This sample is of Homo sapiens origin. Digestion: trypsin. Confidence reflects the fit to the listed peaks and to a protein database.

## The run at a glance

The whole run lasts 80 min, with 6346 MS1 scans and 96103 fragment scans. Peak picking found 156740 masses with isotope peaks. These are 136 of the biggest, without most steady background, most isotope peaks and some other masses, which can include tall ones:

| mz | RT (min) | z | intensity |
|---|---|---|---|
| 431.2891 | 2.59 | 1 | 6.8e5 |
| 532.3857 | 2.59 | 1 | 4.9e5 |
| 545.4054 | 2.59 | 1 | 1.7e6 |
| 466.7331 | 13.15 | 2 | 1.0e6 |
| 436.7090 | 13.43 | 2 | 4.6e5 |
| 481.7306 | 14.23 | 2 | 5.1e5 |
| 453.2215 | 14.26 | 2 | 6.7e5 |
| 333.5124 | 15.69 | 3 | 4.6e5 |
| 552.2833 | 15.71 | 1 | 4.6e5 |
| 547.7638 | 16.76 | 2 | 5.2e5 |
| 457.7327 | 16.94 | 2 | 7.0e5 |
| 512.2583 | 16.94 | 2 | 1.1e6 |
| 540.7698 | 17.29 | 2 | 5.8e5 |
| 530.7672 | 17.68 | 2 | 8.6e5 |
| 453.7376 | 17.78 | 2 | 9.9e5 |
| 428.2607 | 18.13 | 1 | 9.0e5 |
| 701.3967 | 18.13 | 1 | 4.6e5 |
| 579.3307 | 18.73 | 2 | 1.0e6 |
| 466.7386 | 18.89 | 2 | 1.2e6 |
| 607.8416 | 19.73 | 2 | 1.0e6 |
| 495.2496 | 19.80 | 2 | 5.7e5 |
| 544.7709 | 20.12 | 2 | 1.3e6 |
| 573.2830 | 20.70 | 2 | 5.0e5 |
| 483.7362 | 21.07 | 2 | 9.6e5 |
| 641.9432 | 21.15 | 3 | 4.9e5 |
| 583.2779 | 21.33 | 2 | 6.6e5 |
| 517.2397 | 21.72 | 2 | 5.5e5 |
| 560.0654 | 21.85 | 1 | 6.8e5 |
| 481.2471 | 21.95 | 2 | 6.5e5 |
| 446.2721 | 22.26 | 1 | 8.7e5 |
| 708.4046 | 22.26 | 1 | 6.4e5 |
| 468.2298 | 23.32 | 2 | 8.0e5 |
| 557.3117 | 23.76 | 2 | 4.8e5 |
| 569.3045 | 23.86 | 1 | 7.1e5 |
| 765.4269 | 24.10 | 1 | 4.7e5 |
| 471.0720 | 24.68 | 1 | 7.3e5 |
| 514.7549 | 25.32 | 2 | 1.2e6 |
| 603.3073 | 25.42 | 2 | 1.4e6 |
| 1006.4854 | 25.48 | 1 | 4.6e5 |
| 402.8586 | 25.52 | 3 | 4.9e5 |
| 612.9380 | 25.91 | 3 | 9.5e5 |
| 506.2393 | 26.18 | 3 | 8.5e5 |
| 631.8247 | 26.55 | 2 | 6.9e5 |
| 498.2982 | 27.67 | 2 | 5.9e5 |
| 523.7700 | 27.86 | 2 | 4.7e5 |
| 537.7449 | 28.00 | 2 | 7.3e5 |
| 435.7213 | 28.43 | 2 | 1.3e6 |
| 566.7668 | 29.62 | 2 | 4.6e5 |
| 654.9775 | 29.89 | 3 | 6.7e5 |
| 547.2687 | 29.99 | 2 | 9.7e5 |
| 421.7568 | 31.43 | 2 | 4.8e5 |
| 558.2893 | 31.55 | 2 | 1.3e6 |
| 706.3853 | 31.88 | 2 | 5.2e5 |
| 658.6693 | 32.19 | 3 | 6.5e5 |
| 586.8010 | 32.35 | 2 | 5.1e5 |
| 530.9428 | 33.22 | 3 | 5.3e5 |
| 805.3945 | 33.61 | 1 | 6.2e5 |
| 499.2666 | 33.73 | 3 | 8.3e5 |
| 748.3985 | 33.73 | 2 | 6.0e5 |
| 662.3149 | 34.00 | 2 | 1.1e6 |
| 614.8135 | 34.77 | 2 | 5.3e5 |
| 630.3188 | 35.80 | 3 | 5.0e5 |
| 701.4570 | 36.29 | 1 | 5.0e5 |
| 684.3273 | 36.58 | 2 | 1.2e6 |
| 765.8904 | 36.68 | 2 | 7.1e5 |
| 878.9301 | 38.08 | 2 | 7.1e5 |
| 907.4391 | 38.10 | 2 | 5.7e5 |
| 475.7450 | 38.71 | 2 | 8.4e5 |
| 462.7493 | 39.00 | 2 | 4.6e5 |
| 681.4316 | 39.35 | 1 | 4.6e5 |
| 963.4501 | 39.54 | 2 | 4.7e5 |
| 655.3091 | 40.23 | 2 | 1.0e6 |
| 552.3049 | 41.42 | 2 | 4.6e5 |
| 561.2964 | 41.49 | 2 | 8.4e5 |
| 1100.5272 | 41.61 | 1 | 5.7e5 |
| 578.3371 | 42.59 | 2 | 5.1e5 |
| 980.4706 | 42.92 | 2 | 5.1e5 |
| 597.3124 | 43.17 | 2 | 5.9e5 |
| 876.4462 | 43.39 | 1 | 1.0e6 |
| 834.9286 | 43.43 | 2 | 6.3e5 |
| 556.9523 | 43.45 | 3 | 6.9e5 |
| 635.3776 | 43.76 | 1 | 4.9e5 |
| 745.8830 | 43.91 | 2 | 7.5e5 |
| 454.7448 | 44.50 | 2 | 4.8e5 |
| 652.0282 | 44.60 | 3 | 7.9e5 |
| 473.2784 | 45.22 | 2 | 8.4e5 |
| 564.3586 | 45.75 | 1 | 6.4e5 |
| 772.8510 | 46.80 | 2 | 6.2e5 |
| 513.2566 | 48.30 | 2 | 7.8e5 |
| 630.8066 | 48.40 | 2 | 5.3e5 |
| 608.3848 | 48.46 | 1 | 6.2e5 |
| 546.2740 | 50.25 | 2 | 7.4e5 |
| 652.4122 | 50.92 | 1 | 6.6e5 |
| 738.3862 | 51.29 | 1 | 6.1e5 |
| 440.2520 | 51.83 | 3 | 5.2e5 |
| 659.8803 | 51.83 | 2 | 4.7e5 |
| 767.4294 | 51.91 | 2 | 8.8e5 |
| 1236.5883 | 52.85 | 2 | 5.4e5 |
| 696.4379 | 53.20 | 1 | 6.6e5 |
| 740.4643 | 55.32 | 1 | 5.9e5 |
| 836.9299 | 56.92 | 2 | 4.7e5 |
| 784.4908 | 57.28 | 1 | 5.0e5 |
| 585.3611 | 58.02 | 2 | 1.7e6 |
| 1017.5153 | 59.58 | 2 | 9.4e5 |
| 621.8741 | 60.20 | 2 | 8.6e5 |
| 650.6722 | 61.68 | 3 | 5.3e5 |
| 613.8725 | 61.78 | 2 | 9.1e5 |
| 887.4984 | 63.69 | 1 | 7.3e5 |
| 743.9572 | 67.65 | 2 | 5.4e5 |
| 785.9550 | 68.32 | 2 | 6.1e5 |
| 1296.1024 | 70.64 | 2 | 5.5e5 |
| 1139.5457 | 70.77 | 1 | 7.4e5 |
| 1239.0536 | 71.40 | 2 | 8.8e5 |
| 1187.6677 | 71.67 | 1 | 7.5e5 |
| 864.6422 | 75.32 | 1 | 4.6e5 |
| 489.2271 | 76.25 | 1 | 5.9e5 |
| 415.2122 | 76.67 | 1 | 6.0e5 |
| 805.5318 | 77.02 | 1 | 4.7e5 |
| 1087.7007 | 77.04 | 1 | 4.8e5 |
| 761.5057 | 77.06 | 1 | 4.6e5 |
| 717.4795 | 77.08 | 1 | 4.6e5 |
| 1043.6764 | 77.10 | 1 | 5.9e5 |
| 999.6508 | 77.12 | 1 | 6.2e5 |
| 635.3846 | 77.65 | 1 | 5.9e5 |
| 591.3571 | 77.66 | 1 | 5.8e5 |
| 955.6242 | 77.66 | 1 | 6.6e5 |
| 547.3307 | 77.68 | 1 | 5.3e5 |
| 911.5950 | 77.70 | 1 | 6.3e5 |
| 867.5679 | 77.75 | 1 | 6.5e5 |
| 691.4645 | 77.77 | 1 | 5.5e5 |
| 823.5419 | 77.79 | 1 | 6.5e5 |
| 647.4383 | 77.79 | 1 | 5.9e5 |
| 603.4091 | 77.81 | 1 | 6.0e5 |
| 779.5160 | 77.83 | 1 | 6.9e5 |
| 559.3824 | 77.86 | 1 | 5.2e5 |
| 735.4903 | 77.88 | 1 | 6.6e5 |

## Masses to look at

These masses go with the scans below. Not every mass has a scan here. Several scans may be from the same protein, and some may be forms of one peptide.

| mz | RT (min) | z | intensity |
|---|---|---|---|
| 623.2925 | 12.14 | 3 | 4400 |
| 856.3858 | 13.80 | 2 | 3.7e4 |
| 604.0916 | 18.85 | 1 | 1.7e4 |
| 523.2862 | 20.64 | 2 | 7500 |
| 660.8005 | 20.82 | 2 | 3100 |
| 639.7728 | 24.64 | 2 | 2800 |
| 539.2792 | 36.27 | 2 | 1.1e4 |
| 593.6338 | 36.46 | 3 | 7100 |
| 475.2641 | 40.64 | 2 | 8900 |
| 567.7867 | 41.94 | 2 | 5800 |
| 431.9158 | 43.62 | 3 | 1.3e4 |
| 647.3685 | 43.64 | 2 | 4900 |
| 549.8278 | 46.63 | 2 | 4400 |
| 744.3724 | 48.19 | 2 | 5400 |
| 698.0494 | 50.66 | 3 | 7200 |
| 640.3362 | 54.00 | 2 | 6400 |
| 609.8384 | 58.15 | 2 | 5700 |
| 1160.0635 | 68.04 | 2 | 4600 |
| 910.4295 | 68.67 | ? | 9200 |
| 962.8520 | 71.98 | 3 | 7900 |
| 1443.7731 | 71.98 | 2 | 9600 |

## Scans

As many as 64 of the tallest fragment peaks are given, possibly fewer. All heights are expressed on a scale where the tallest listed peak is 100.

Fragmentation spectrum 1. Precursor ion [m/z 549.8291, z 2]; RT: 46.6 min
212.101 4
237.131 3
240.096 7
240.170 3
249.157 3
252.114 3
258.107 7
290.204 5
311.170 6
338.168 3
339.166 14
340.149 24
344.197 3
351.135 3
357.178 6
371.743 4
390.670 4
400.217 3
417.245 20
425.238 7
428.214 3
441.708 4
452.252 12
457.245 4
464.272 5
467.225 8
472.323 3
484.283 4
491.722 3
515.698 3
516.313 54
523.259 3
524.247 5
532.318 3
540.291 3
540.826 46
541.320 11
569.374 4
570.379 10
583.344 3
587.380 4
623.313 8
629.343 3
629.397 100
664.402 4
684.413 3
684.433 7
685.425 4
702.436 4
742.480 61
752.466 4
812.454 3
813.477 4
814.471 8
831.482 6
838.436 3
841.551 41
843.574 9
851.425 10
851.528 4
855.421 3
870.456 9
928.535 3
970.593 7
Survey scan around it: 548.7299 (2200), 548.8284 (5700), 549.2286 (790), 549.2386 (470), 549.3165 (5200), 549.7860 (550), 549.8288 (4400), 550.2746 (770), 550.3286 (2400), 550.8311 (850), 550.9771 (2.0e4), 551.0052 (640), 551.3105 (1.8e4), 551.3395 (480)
What each peak is: 240.10 b2-H2O; 258.11 b2; 339.17 b3-H2O; 340.15 b3-NH3; 357.18 b3; 371.74 y6++; 400.22 y3-NH3; 417.25 y3; 452.25 b4-H2O; 516.31 y4; 540.83 parent-H2O++; 541.32 parent-NH3++; 583.34 b5; 629.40 y5; 664.40 b6-H2O; 742.48 y6; 841.55 y7; 970.59 y8
Candidate: QEVIIVLER 99%

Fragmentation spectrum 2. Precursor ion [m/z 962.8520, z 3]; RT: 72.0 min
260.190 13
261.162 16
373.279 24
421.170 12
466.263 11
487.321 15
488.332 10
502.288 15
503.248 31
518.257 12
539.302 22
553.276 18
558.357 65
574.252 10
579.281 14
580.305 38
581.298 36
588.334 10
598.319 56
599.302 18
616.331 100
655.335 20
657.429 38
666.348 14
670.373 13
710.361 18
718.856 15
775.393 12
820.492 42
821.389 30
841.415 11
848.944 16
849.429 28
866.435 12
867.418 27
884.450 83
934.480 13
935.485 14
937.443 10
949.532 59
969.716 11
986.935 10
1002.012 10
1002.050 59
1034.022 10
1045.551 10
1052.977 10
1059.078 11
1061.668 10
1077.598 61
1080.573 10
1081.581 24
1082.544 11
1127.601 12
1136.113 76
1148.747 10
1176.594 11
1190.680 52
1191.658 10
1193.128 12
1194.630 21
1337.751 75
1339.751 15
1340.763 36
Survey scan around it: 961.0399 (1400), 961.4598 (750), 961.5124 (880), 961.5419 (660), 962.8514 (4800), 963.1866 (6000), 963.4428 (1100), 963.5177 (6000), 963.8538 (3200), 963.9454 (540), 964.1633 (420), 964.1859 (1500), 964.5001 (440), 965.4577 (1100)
What each peak is: 261.16 internal-IF; 373.28 y3; 421.17 internal-QEY; 466.26 y8-H2O++; 487.32 y4; 502.29 b5; 539.30 y9++; 553.28 internal-PVNNQ; 558.36 y5; 588.33 a6; 598.32 b6-H2O; 599.30 b6-NH3; 616.33 b6; 657.43 y6; 820.49 y7; 866.44 b9-H2O; 867.42 b9-NH3; 884.45 b9; 949.53 y8; 1002.05 y17++; 1059.08 y18++; 1077.60 y9; 1080.57 b11; 1127.60 y20-NH3++; 1136.11 y20++; 1176.59 b12-H2O; 1190.68 y10; 1193.13 y21++; 1194.63 b12; 1337.75 y11
Candidate: ISTSLNPGNPVNNQIFLQEYVANLLK 99%

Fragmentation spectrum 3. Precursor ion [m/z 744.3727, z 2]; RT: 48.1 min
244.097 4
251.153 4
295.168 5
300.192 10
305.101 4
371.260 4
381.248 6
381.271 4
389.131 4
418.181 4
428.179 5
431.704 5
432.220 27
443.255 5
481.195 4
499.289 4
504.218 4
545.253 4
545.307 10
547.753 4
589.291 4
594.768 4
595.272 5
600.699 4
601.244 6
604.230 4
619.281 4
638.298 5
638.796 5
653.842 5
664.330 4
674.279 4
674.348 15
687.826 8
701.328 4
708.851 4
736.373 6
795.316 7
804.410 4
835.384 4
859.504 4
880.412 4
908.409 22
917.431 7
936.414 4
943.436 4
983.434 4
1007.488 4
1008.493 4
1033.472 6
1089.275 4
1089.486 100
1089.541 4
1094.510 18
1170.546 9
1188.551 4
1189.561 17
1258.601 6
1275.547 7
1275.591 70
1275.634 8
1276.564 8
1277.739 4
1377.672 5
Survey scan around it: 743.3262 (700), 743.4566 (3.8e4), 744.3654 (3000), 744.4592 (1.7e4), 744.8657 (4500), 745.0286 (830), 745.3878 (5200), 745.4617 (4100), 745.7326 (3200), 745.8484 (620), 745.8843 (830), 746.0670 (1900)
What each peak is: 295.17 y2; 300.19 b3; 381.25 b4-H2O; 432.22 y3; 545.25 y9++; 545.31 y4; 638.30 y11++; 638.80 y11++ isotope; 653.84 b12++; 674.35 y5; 687.83 y12++; 917.43 y7; 943.44 b9; 1089.49 y9; 1170.55 y10-H2O; 1188.55 y10; 1275.59 y11
Candidate: IVSVGDDQEIHIY 99%

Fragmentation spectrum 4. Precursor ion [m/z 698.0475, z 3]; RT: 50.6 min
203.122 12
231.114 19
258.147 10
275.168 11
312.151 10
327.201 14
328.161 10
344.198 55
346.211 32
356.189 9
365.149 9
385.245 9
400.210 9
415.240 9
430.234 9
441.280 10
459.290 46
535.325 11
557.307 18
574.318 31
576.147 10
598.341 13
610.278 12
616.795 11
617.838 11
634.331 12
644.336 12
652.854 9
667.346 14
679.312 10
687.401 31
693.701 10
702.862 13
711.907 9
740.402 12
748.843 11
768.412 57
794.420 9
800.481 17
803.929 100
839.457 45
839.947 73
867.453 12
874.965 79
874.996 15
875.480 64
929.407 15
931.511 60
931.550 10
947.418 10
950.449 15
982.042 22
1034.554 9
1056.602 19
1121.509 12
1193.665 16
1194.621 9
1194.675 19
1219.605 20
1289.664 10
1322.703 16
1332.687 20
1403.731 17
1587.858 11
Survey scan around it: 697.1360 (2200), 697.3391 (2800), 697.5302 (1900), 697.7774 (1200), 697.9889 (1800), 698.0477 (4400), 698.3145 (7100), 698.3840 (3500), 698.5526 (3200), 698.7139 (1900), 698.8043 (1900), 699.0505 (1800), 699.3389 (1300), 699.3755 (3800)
What each peak is: 203.12 a2; 231.11 b2; 258.15 y2-NH3; 275.17 y2; 327.20 internal-LAAA; 344.20 b3; 346.21 y3; 415.24 b4; 441.28 y4-H2O; 459.29 y4; 557.31 b6; 574.32 y5; 652.85 y11-H2O++; 687.40 y6; 768.41 y14++; 800.48 y7; 803.93 y15++; 839.46 y16++; 874.97 y17++; 931.51 y18++; 1056.60 y9; 1193.67 y10; 1194.68 y10 isotope; 1322.70 y11
Candidate: MVLAAAGGVEHQQLLDLAQK 99%

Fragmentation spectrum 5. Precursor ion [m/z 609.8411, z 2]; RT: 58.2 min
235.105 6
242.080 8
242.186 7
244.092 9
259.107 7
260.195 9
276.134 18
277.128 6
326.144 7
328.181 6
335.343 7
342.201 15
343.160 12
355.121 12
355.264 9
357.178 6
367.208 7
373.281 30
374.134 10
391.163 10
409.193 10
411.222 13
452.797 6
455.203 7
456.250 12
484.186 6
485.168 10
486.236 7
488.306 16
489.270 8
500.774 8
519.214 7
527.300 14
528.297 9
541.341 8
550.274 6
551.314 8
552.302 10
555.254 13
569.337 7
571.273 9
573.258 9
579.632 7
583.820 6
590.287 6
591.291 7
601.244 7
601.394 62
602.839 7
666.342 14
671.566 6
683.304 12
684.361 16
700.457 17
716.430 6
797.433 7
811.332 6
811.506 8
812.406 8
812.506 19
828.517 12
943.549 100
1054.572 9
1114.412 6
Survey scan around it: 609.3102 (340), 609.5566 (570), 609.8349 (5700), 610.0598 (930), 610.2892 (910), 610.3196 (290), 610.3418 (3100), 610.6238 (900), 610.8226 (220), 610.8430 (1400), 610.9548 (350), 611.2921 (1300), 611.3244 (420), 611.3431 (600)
What each peak is: 242.19 y2-H2O; 244.09 internal-QD; 259.11 b2-NH3; 260.20 y2; 276.13 b2; 342.20 internal-LDL; 343.16 internal-DQV; 373.28 y3; 374.13 b3-NH3; 391.16 b3; 488.31 y4; 519.21 b4; 527.30 y9-H2O++; 601.39 y5; 700.46 y6; 811.51 y7-NH3; 828.52 y7; 943.55 y8; 1054.57 b9-H2O
Candidate: FQDQVLDLLK 99%

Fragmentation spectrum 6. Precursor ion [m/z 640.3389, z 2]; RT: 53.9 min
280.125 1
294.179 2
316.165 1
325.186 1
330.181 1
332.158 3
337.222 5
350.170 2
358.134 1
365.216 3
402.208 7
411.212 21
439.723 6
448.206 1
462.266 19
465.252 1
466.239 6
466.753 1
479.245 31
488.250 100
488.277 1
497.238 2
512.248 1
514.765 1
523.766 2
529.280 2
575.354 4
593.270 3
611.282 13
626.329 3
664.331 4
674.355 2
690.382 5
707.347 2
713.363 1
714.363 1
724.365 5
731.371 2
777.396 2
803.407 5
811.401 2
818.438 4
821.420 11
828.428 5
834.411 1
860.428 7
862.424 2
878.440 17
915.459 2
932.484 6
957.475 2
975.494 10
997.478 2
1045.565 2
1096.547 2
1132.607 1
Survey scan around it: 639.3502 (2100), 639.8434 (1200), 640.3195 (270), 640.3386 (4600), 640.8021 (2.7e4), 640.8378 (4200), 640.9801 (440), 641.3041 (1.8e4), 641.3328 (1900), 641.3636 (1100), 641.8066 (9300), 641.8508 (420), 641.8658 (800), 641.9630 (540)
What each peak is: 294.18 y2; 330.18 b3-H2O; 365.22 y3; 462.27 y4; 466.75 y8++; 514.77 y9-NH3++; 575.35 y5; 690.38 y6; 818.44 y7; 915.46 b8; 932.48 y8; 1045.57 y9; 1132.61 y10
Candidate: FSLNQDIPAFK 90%

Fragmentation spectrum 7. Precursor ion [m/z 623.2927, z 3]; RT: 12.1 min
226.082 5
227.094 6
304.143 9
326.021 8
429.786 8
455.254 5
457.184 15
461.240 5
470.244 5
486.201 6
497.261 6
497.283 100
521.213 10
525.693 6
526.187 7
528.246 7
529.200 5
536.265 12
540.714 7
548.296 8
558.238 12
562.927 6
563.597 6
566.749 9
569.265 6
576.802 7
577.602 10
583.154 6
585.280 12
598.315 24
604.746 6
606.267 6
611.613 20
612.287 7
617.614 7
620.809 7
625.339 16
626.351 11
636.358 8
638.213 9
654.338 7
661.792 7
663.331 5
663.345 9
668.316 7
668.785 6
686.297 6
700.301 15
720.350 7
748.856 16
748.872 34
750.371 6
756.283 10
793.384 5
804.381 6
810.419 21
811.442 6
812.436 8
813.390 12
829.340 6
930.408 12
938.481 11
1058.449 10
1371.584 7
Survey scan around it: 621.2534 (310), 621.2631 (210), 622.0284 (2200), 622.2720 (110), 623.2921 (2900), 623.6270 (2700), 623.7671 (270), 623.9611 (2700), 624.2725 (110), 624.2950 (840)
What each peak is: 226.08 b2-H2O; 455.25 y7++; 526.19 b5-H2O; 598.32 y10++; 617.61 parent-NH3+++; 636.36 y5-NH3; 654.34 y11-NH3++; 720.35 y12++; 748.87 y13++; 756.28 b7-H2O; 804.38 y14-NH3++
Candidate: ENQGDETQGQQPPQRR 90%

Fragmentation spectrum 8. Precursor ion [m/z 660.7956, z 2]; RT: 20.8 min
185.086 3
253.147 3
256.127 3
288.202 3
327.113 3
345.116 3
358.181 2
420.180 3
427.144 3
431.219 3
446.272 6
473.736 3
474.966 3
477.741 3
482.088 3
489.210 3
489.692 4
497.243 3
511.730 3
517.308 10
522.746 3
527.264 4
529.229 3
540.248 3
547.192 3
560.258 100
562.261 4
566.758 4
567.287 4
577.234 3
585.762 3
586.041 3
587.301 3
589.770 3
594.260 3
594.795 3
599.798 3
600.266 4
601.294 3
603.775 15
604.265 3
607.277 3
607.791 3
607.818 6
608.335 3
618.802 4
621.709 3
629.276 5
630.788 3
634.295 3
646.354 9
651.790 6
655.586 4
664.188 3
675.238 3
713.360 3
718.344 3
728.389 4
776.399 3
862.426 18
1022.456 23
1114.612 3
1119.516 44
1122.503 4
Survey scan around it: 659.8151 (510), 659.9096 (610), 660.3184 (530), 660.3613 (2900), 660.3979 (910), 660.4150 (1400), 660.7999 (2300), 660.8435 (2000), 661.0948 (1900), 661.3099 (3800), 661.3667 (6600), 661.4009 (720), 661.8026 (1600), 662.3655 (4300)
What each peak is: no ion series assigned
Candidate: no confident match

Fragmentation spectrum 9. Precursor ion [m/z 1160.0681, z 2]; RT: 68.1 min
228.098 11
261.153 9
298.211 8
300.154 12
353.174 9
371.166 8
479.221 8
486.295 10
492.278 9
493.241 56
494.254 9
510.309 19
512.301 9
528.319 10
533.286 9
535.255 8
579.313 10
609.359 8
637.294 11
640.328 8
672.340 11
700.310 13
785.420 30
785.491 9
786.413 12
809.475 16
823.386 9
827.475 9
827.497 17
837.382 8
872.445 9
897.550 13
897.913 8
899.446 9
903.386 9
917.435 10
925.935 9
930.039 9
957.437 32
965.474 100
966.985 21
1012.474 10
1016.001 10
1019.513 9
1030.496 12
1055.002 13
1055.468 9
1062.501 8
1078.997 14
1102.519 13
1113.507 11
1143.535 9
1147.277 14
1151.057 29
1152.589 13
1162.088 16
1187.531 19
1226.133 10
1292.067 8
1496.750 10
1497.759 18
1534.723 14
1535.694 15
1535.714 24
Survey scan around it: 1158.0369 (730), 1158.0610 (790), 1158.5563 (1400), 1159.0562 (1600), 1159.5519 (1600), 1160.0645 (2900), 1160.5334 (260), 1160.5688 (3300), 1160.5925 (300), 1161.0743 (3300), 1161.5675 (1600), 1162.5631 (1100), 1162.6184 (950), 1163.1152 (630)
What each peak is: 261.15 y2; 493.24 y4; 672.34 b6; 785.42 b7; 872.45 b8; 957.44 y8; 965.47 y17++; 1019.51 b9; 1151.06 parent-H2O++; 1187.53 y10; 1534.72 y13; 1535.71 y13 isotope
Candidate: IFEPQGISFLETESTFMTNK 85%

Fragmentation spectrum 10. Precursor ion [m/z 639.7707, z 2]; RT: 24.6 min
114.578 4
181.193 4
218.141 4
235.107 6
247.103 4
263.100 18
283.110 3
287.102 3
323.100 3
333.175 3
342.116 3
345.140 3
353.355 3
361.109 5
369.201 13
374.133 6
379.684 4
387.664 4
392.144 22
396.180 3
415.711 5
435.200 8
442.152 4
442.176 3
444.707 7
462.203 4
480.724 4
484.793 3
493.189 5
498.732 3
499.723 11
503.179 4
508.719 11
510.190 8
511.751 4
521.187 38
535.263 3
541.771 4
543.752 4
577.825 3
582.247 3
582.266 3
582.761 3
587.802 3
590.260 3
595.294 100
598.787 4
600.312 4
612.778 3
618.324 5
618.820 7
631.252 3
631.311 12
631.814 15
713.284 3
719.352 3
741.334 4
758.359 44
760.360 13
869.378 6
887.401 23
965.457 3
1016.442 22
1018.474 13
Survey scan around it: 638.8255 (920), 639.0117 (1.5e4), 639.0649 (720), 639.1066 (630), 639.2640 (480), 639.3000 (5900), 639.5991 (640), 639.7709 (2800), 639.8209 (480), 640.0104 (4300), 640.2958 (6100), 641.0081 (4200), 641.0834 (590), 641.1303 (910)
What each peak is: 235.11 a2; 263.10 b2; 369.20 y2; 374.13 b3-H2O; 379.68 y5++; 392.14 b3; 435.20 y6-H2O++; 493.19 a4; 499.72 y7-H2O++; 503.18 b4-H2O; 508.72 y7++; 521.19 b4; 582.27 y8++; 595.29 y4; 631.25 parent-NH3++; 741.33 y5-NH3; 758.36 y5; 869.38 y6-H2O; 887.40 y6; 1016.44 y7
Candidate: DFEEYPEH(cam)R 70%

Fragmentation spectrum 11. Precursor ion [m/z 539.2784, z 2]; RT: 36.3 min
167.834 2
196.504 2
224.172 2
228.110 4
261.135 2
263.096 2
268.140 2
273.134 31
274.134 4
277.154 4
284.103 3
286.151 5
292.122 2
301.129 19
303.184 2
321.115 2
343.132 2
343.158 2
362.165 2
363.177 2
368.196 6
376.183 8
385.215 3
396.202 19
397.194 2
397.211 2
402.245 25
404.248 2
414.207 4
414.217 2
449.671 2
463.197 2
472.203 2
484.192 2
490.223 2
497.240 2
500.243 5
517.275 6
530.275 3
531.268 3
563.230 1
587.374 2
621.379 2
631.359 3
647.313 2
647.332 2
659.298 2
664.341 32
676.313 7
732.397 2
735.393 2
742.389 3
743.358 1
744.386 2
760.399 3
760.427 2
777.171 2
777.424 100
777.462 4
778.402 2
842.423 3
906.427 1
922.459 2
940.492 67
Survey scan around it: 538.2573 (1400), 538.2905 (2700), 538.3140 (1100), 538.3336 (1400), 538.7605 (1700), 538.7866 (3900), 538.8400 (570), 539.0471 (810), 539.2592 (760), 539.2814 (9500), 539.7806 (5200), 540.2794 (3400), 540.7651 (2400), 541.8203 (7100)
What each peak is: 273.13 a2; 277.15 internal-YL; 286.15 y2-NH3; 301.13 b2; 385.22 y3-NH3; 396.20 b3-H2O; 402.25 y3; 414.22 b3; 500.24 y4-NH3; 517.28 y4; 530.28 parent-H2O++; 647.31 y5-NH3; 664.34 y5; 676.31 b5; 760.40 y6-NH3; 777.42 y6; 940.49 y7
Candidate: HYLFDVQR 99%

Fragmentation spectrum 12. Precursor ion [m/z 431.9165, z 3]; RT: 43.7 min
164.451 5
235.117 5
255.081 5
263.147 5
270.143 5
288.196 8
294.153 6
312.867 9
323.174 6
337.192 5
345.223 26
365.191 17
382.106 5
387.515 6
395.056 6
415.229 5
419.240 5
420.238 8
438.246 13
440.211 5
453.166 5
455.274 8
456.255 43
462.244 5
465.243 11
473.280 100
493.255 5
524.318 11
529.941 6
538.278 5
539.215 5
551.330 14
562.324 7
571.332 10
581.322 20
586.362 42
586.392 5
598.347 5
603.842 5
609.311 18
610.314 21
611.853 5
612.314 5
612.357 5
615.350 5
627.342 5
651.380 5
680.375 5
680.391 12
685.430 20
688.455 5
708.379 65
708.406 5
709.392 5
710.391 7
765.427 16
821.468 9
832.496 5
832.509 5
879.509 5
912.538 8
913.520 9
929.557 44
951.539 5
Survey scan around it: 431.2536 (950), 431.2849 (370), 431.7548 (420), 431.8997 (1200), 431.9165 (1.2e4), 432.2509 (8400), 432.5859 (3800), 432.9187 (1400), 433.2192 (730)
What each peak is: 235.12 internal-HP; 294.15 internal-VGH; 345.22 y3; 365.19 b4; 455.27 y4-H2O; 456.26 y4-NH3; 462.24 b5; 473.28 y4; 562.32 y10++; 586.36 y5; 609.31 b6; 611.85 y11++; 612.36 y11++ isotope; 685.43 y6; 708.38 b7; 821.47 b8; 929.56 y8
Candidate: AVGHPFVIQLGR 99%

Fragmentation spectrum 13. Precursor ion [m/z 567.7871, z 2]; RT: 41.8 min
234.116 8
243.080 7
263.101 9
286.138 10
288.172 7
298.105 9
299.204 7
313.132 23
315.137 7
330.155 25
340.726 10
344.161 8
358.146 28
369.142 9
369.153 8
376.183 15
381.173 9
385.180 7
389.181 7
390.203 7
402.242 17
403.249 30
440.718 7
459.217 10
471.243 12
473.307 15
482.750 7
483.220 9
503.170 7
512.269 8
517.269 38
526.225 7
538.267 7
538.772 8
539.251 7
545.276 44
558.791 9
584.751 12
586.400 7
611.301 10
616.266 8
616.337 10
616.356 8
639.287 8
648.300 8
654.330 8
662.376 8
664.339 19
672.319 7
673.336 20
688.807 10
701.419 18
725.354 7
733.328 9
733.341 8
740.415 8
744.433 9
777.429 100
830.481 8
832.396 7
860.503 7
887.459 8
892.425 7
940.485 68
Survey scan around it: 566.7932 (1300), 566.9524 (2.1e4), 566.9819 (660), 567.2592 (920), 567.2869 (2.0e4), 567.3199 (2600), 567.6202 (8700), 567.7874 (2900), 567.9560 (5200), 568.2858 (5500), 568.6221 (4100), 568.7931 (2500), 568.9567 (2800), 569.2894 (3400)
Relative to scan 11, the neutral mass is about 57.02 Da heavier. Recurring here: that scan's y3, y4, y5, y6 and y7. Moved by the same mass: that scan's b2 to 358.15, b5 to 733.33.
What each peak is: 330.16 a2; 358.15 b2; 376.18 internal-LFD; 402.24 y3; 517.27 y4; 539.25 internal-YLFD; 558.79 parent-H2O++; 664.34 y5; 733.33 b5; 777.43 y6; 832.40 b6; 940.49 y7
Candidate: (cam)-HYLFDVQR 50%; else H(cam)YLFDVQR 35%
The fragments leave the site open.

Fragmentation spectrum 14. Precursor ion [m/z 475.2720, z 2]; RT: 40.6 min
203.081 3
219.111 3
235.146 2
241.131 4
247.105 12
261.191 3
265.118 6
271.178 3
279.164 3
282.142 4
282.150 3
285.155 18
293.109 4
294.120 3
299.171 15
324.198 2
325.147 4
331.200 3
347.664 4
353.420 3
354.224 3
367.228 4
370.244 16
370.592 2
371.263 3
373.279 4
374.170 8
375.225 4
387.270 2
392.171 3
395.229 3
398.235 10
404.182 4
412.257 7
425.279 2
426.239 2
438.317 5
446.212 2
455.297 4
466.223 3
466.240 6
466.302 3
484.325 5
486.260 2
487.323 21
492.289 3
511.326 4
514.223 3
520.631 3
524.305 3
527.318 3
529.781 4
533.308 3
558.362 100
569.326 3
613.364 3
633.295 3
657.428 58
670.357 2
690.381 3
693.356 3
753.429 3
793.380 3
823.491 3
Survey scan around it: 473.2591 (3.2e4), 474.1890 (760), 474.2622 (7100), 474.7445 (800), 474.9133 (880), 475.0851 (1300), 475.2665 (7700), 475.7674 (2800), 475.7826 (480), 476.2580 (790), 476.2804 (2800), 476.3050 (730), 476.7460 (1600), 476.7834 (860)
Relative to scan 2, this peptide measures about 1937.00 Da lighter. Recurring here: that scan's y3, y4, y5 and y6.
What each peak is: 265.12 a2; 285.16 internal-VAN; 293.11 b2; 299.17 internal-ANL; 373.28 y3; 374.17 b3-H2O; 412.26 internal-ANLL; 487.32 y4; 558.36 y5; 657.43 y6
Candidate: EYVANLLK 95%

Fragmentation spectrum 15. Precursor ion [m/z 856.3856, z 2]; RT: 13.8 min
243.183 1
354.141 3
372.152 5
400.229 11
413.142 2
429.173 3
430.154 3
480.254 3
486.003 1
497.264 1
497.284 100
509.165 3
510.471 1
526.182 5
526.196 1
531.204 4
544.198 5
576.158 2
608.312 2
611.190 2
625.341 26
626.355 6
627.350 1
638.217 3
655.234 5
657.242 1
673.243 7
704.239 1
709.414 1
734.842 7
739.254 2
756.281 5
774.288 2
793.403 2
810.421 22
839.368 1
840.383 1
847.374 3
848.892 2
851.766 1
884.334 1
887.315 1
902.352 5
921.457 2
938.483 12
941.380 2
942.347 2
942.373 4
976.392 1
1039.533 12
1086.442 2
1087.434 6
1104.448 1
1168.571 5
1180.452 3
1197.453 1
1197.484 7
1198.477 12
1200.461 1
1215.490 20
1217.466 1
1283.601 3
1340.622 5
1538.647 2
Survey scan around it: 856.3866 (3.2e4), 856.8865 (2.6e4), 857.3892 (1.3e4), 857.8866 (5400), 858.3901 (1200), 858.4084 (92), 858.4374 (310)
What each peak is: 354.14 b3-H2O; 372.15 b3; 400.23 y3; 429.17 b4; 430.15 internal-QGDE; 480.25 y4-NH3; 497.28 y4; 526.20 b5-H2O; 544.20 b5; 608.31 y5-NH3; 625.34 y5; 655.23 b6-H2O; 673.24 b6; 734.84 y13++; 756.28 b7-H2O; 774.29 b7; 793.40 y7-NH3; 810.42 y7; 847.37 parent-H2O++; 884.33 b8-H2O; 902.35 b8; 921.46 y8-NH3; 938.48 y8; 942.35 b9-NH3; 1039.53 y9; 1087.43 b10; 1168.57 y10; 1197.48 b11-H2O; 1215.49 b11; 1283.60 y11; 1340.62 y12
Candidate: ENQGDETQGQQPPQR 99%

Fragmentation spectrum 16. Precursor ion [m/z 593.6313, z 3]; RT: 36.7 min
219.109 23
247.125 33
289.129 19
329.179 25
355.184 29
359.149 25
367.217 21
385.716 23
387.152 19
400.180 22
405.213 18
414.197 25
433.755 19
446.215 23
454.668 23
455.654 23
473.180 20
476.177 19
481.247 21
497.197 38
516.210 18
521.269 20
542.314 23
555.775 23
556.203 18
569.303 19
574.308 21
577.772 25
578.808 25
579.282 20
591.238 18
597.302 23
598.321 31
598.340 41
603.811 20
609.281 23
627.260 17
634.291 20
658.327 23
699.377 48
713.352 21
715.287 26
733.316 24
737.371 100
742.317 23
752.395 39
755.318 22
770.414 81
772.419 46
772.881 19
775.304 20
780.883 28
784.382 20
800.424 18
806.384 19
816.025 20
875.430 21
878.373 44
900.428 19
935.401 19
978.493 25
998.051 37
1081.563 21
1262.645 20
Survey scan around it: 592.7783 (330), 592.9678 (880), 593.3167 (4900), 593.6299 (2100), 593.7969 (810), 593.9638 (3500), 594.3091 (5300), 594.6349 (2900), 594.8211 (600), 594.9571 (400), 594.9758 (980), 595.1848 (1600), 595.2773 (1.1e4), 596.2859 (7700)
What each peak is: 219.11 b2; 385.72 y8++; 387.15 internal-SPDS; 405.21 internal-QYL; 578.81 y11-H2O++; 591.24 internal-PDSQY; 598.32 y6; 699.38 y7; 733.32 b7; 737.37 y14++; 752.40 y8-H2O; 770.41 y8; 780.88 y15++; 878.37 b8-H2O
Candidate: AFSPDSQYLATGTHVGK 80%

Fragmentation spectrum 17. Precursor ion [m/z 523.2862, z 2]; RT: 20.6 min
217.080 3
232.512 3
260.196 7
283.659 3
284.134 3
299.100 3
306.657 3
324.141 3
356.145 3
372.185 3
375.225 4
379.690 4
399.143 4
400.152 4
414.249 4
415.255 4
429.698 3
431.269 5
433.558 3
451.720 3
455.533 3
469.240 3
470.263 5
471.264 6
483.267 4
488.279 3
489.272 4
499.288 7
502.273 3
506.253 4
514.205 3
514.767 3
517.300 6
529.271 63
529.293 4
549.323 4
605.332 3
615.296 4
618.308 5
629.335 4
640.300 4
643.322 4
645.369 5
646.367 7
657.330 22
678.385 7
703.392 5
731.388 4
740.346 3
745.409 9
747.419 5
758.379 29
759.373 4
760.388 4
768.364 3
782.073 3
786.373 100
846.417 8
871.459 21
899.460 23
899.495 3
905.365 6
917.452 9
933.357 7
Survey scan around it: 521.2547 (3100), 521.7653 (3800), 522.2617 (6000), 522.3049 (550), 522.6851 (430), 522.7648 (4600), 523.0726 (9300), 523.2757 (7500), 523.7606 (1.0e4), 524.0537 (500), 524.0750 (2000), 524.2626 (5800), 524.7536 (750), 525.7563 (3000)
What each peak is: 260.20 y2; 284.13 b2-NH3; 414.25 b3; 499.29 y4-H2O; 514.77 parent-NH3++; 517.30 y4; 529.27 b4; 615.30 y5-NH3; 629.34 a5; 640.30 b5-NH3; 657.33 b5; 745.41 y6; 758.38 a6; 768.36 b6-H2O; 786.37 b6; 871.46 a7; 899.46 b7
Candidate: (cam)-SRLDQELK 70%

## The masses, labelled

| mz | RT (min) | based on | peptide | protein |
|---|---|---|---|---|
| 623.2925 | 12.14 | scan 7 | ENQGDETQGQQPPQRR | YBX1 |
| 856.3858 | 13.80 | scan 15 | ENQGDETQGQQPPQR | YBX1 |
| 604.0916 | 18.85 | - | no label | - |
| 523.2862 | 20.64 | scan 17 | (cam)-SRLDQELK (uncertain) | RPS9, if the peptide is right |
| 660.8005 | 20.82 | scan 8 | no label | - |
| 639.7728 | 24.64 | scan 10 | DFEEYPEH(cam)R (uncertain) | XPO1, if the peptide is right |
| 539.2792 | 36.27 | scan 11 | HYLFDVQR | ATP5PB |
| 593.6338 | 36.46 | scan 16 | AFSPDSQYLATGTHVGK (uncertain) | SKIC8, if the peptide is right |
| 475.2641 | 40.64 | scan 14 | EYVANLLK | XPO1 |
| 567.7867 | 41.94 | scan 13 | (cam)-HYLFDVQR (site uncertain) | ATP5PB |
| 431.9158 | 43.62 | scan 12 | AVGHPFVIQLGR | XPO1 |
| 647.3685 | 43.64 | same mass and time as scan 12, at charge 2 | AVGHPFVIQLGR | XPO1 |
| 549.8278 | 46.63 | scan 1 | QEVIIVLER | TRIM21 |
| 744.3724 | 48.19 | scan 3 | IVSVGDDQEIHIY | SKIC8 |
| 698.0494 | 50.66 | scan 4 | MVLAAAGGVEHQQLLDLAQK | UQCRC1 |
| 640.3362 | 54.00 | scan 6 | FSLNQDIPAFK | XPO1 |
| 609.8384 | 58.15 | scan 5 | FQDQVLDLLK | FANCI |
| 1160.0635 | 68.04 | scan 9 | IFEPQGISFLETESTFMTNK | ITIH4 of Bos taurus, a contaminant |
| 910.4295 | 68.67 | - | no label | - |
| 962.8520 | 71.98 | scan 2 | ISTSLNPGNPVNNQIFLQEYVANLLK | XPO1 |
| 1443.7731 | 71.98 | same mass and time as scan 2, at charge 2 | ISTSLNPGNPVNNQIFLQEYVANLLK | XPO1 |

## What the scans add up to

- Scans 2, 6, 12 and 14: 4 peptides of Exportin-1 (XPO1, O14980). These scans cover residues 701-712, 958-983 and 1002-1012 of its 1071 residues. Scan 10 may belong here too.
- Scans 7 and 15: 2 peptides of Y-box-binding protein 1 (YBX1, P67809). These scans cover residues 265-280 of its 324 residues.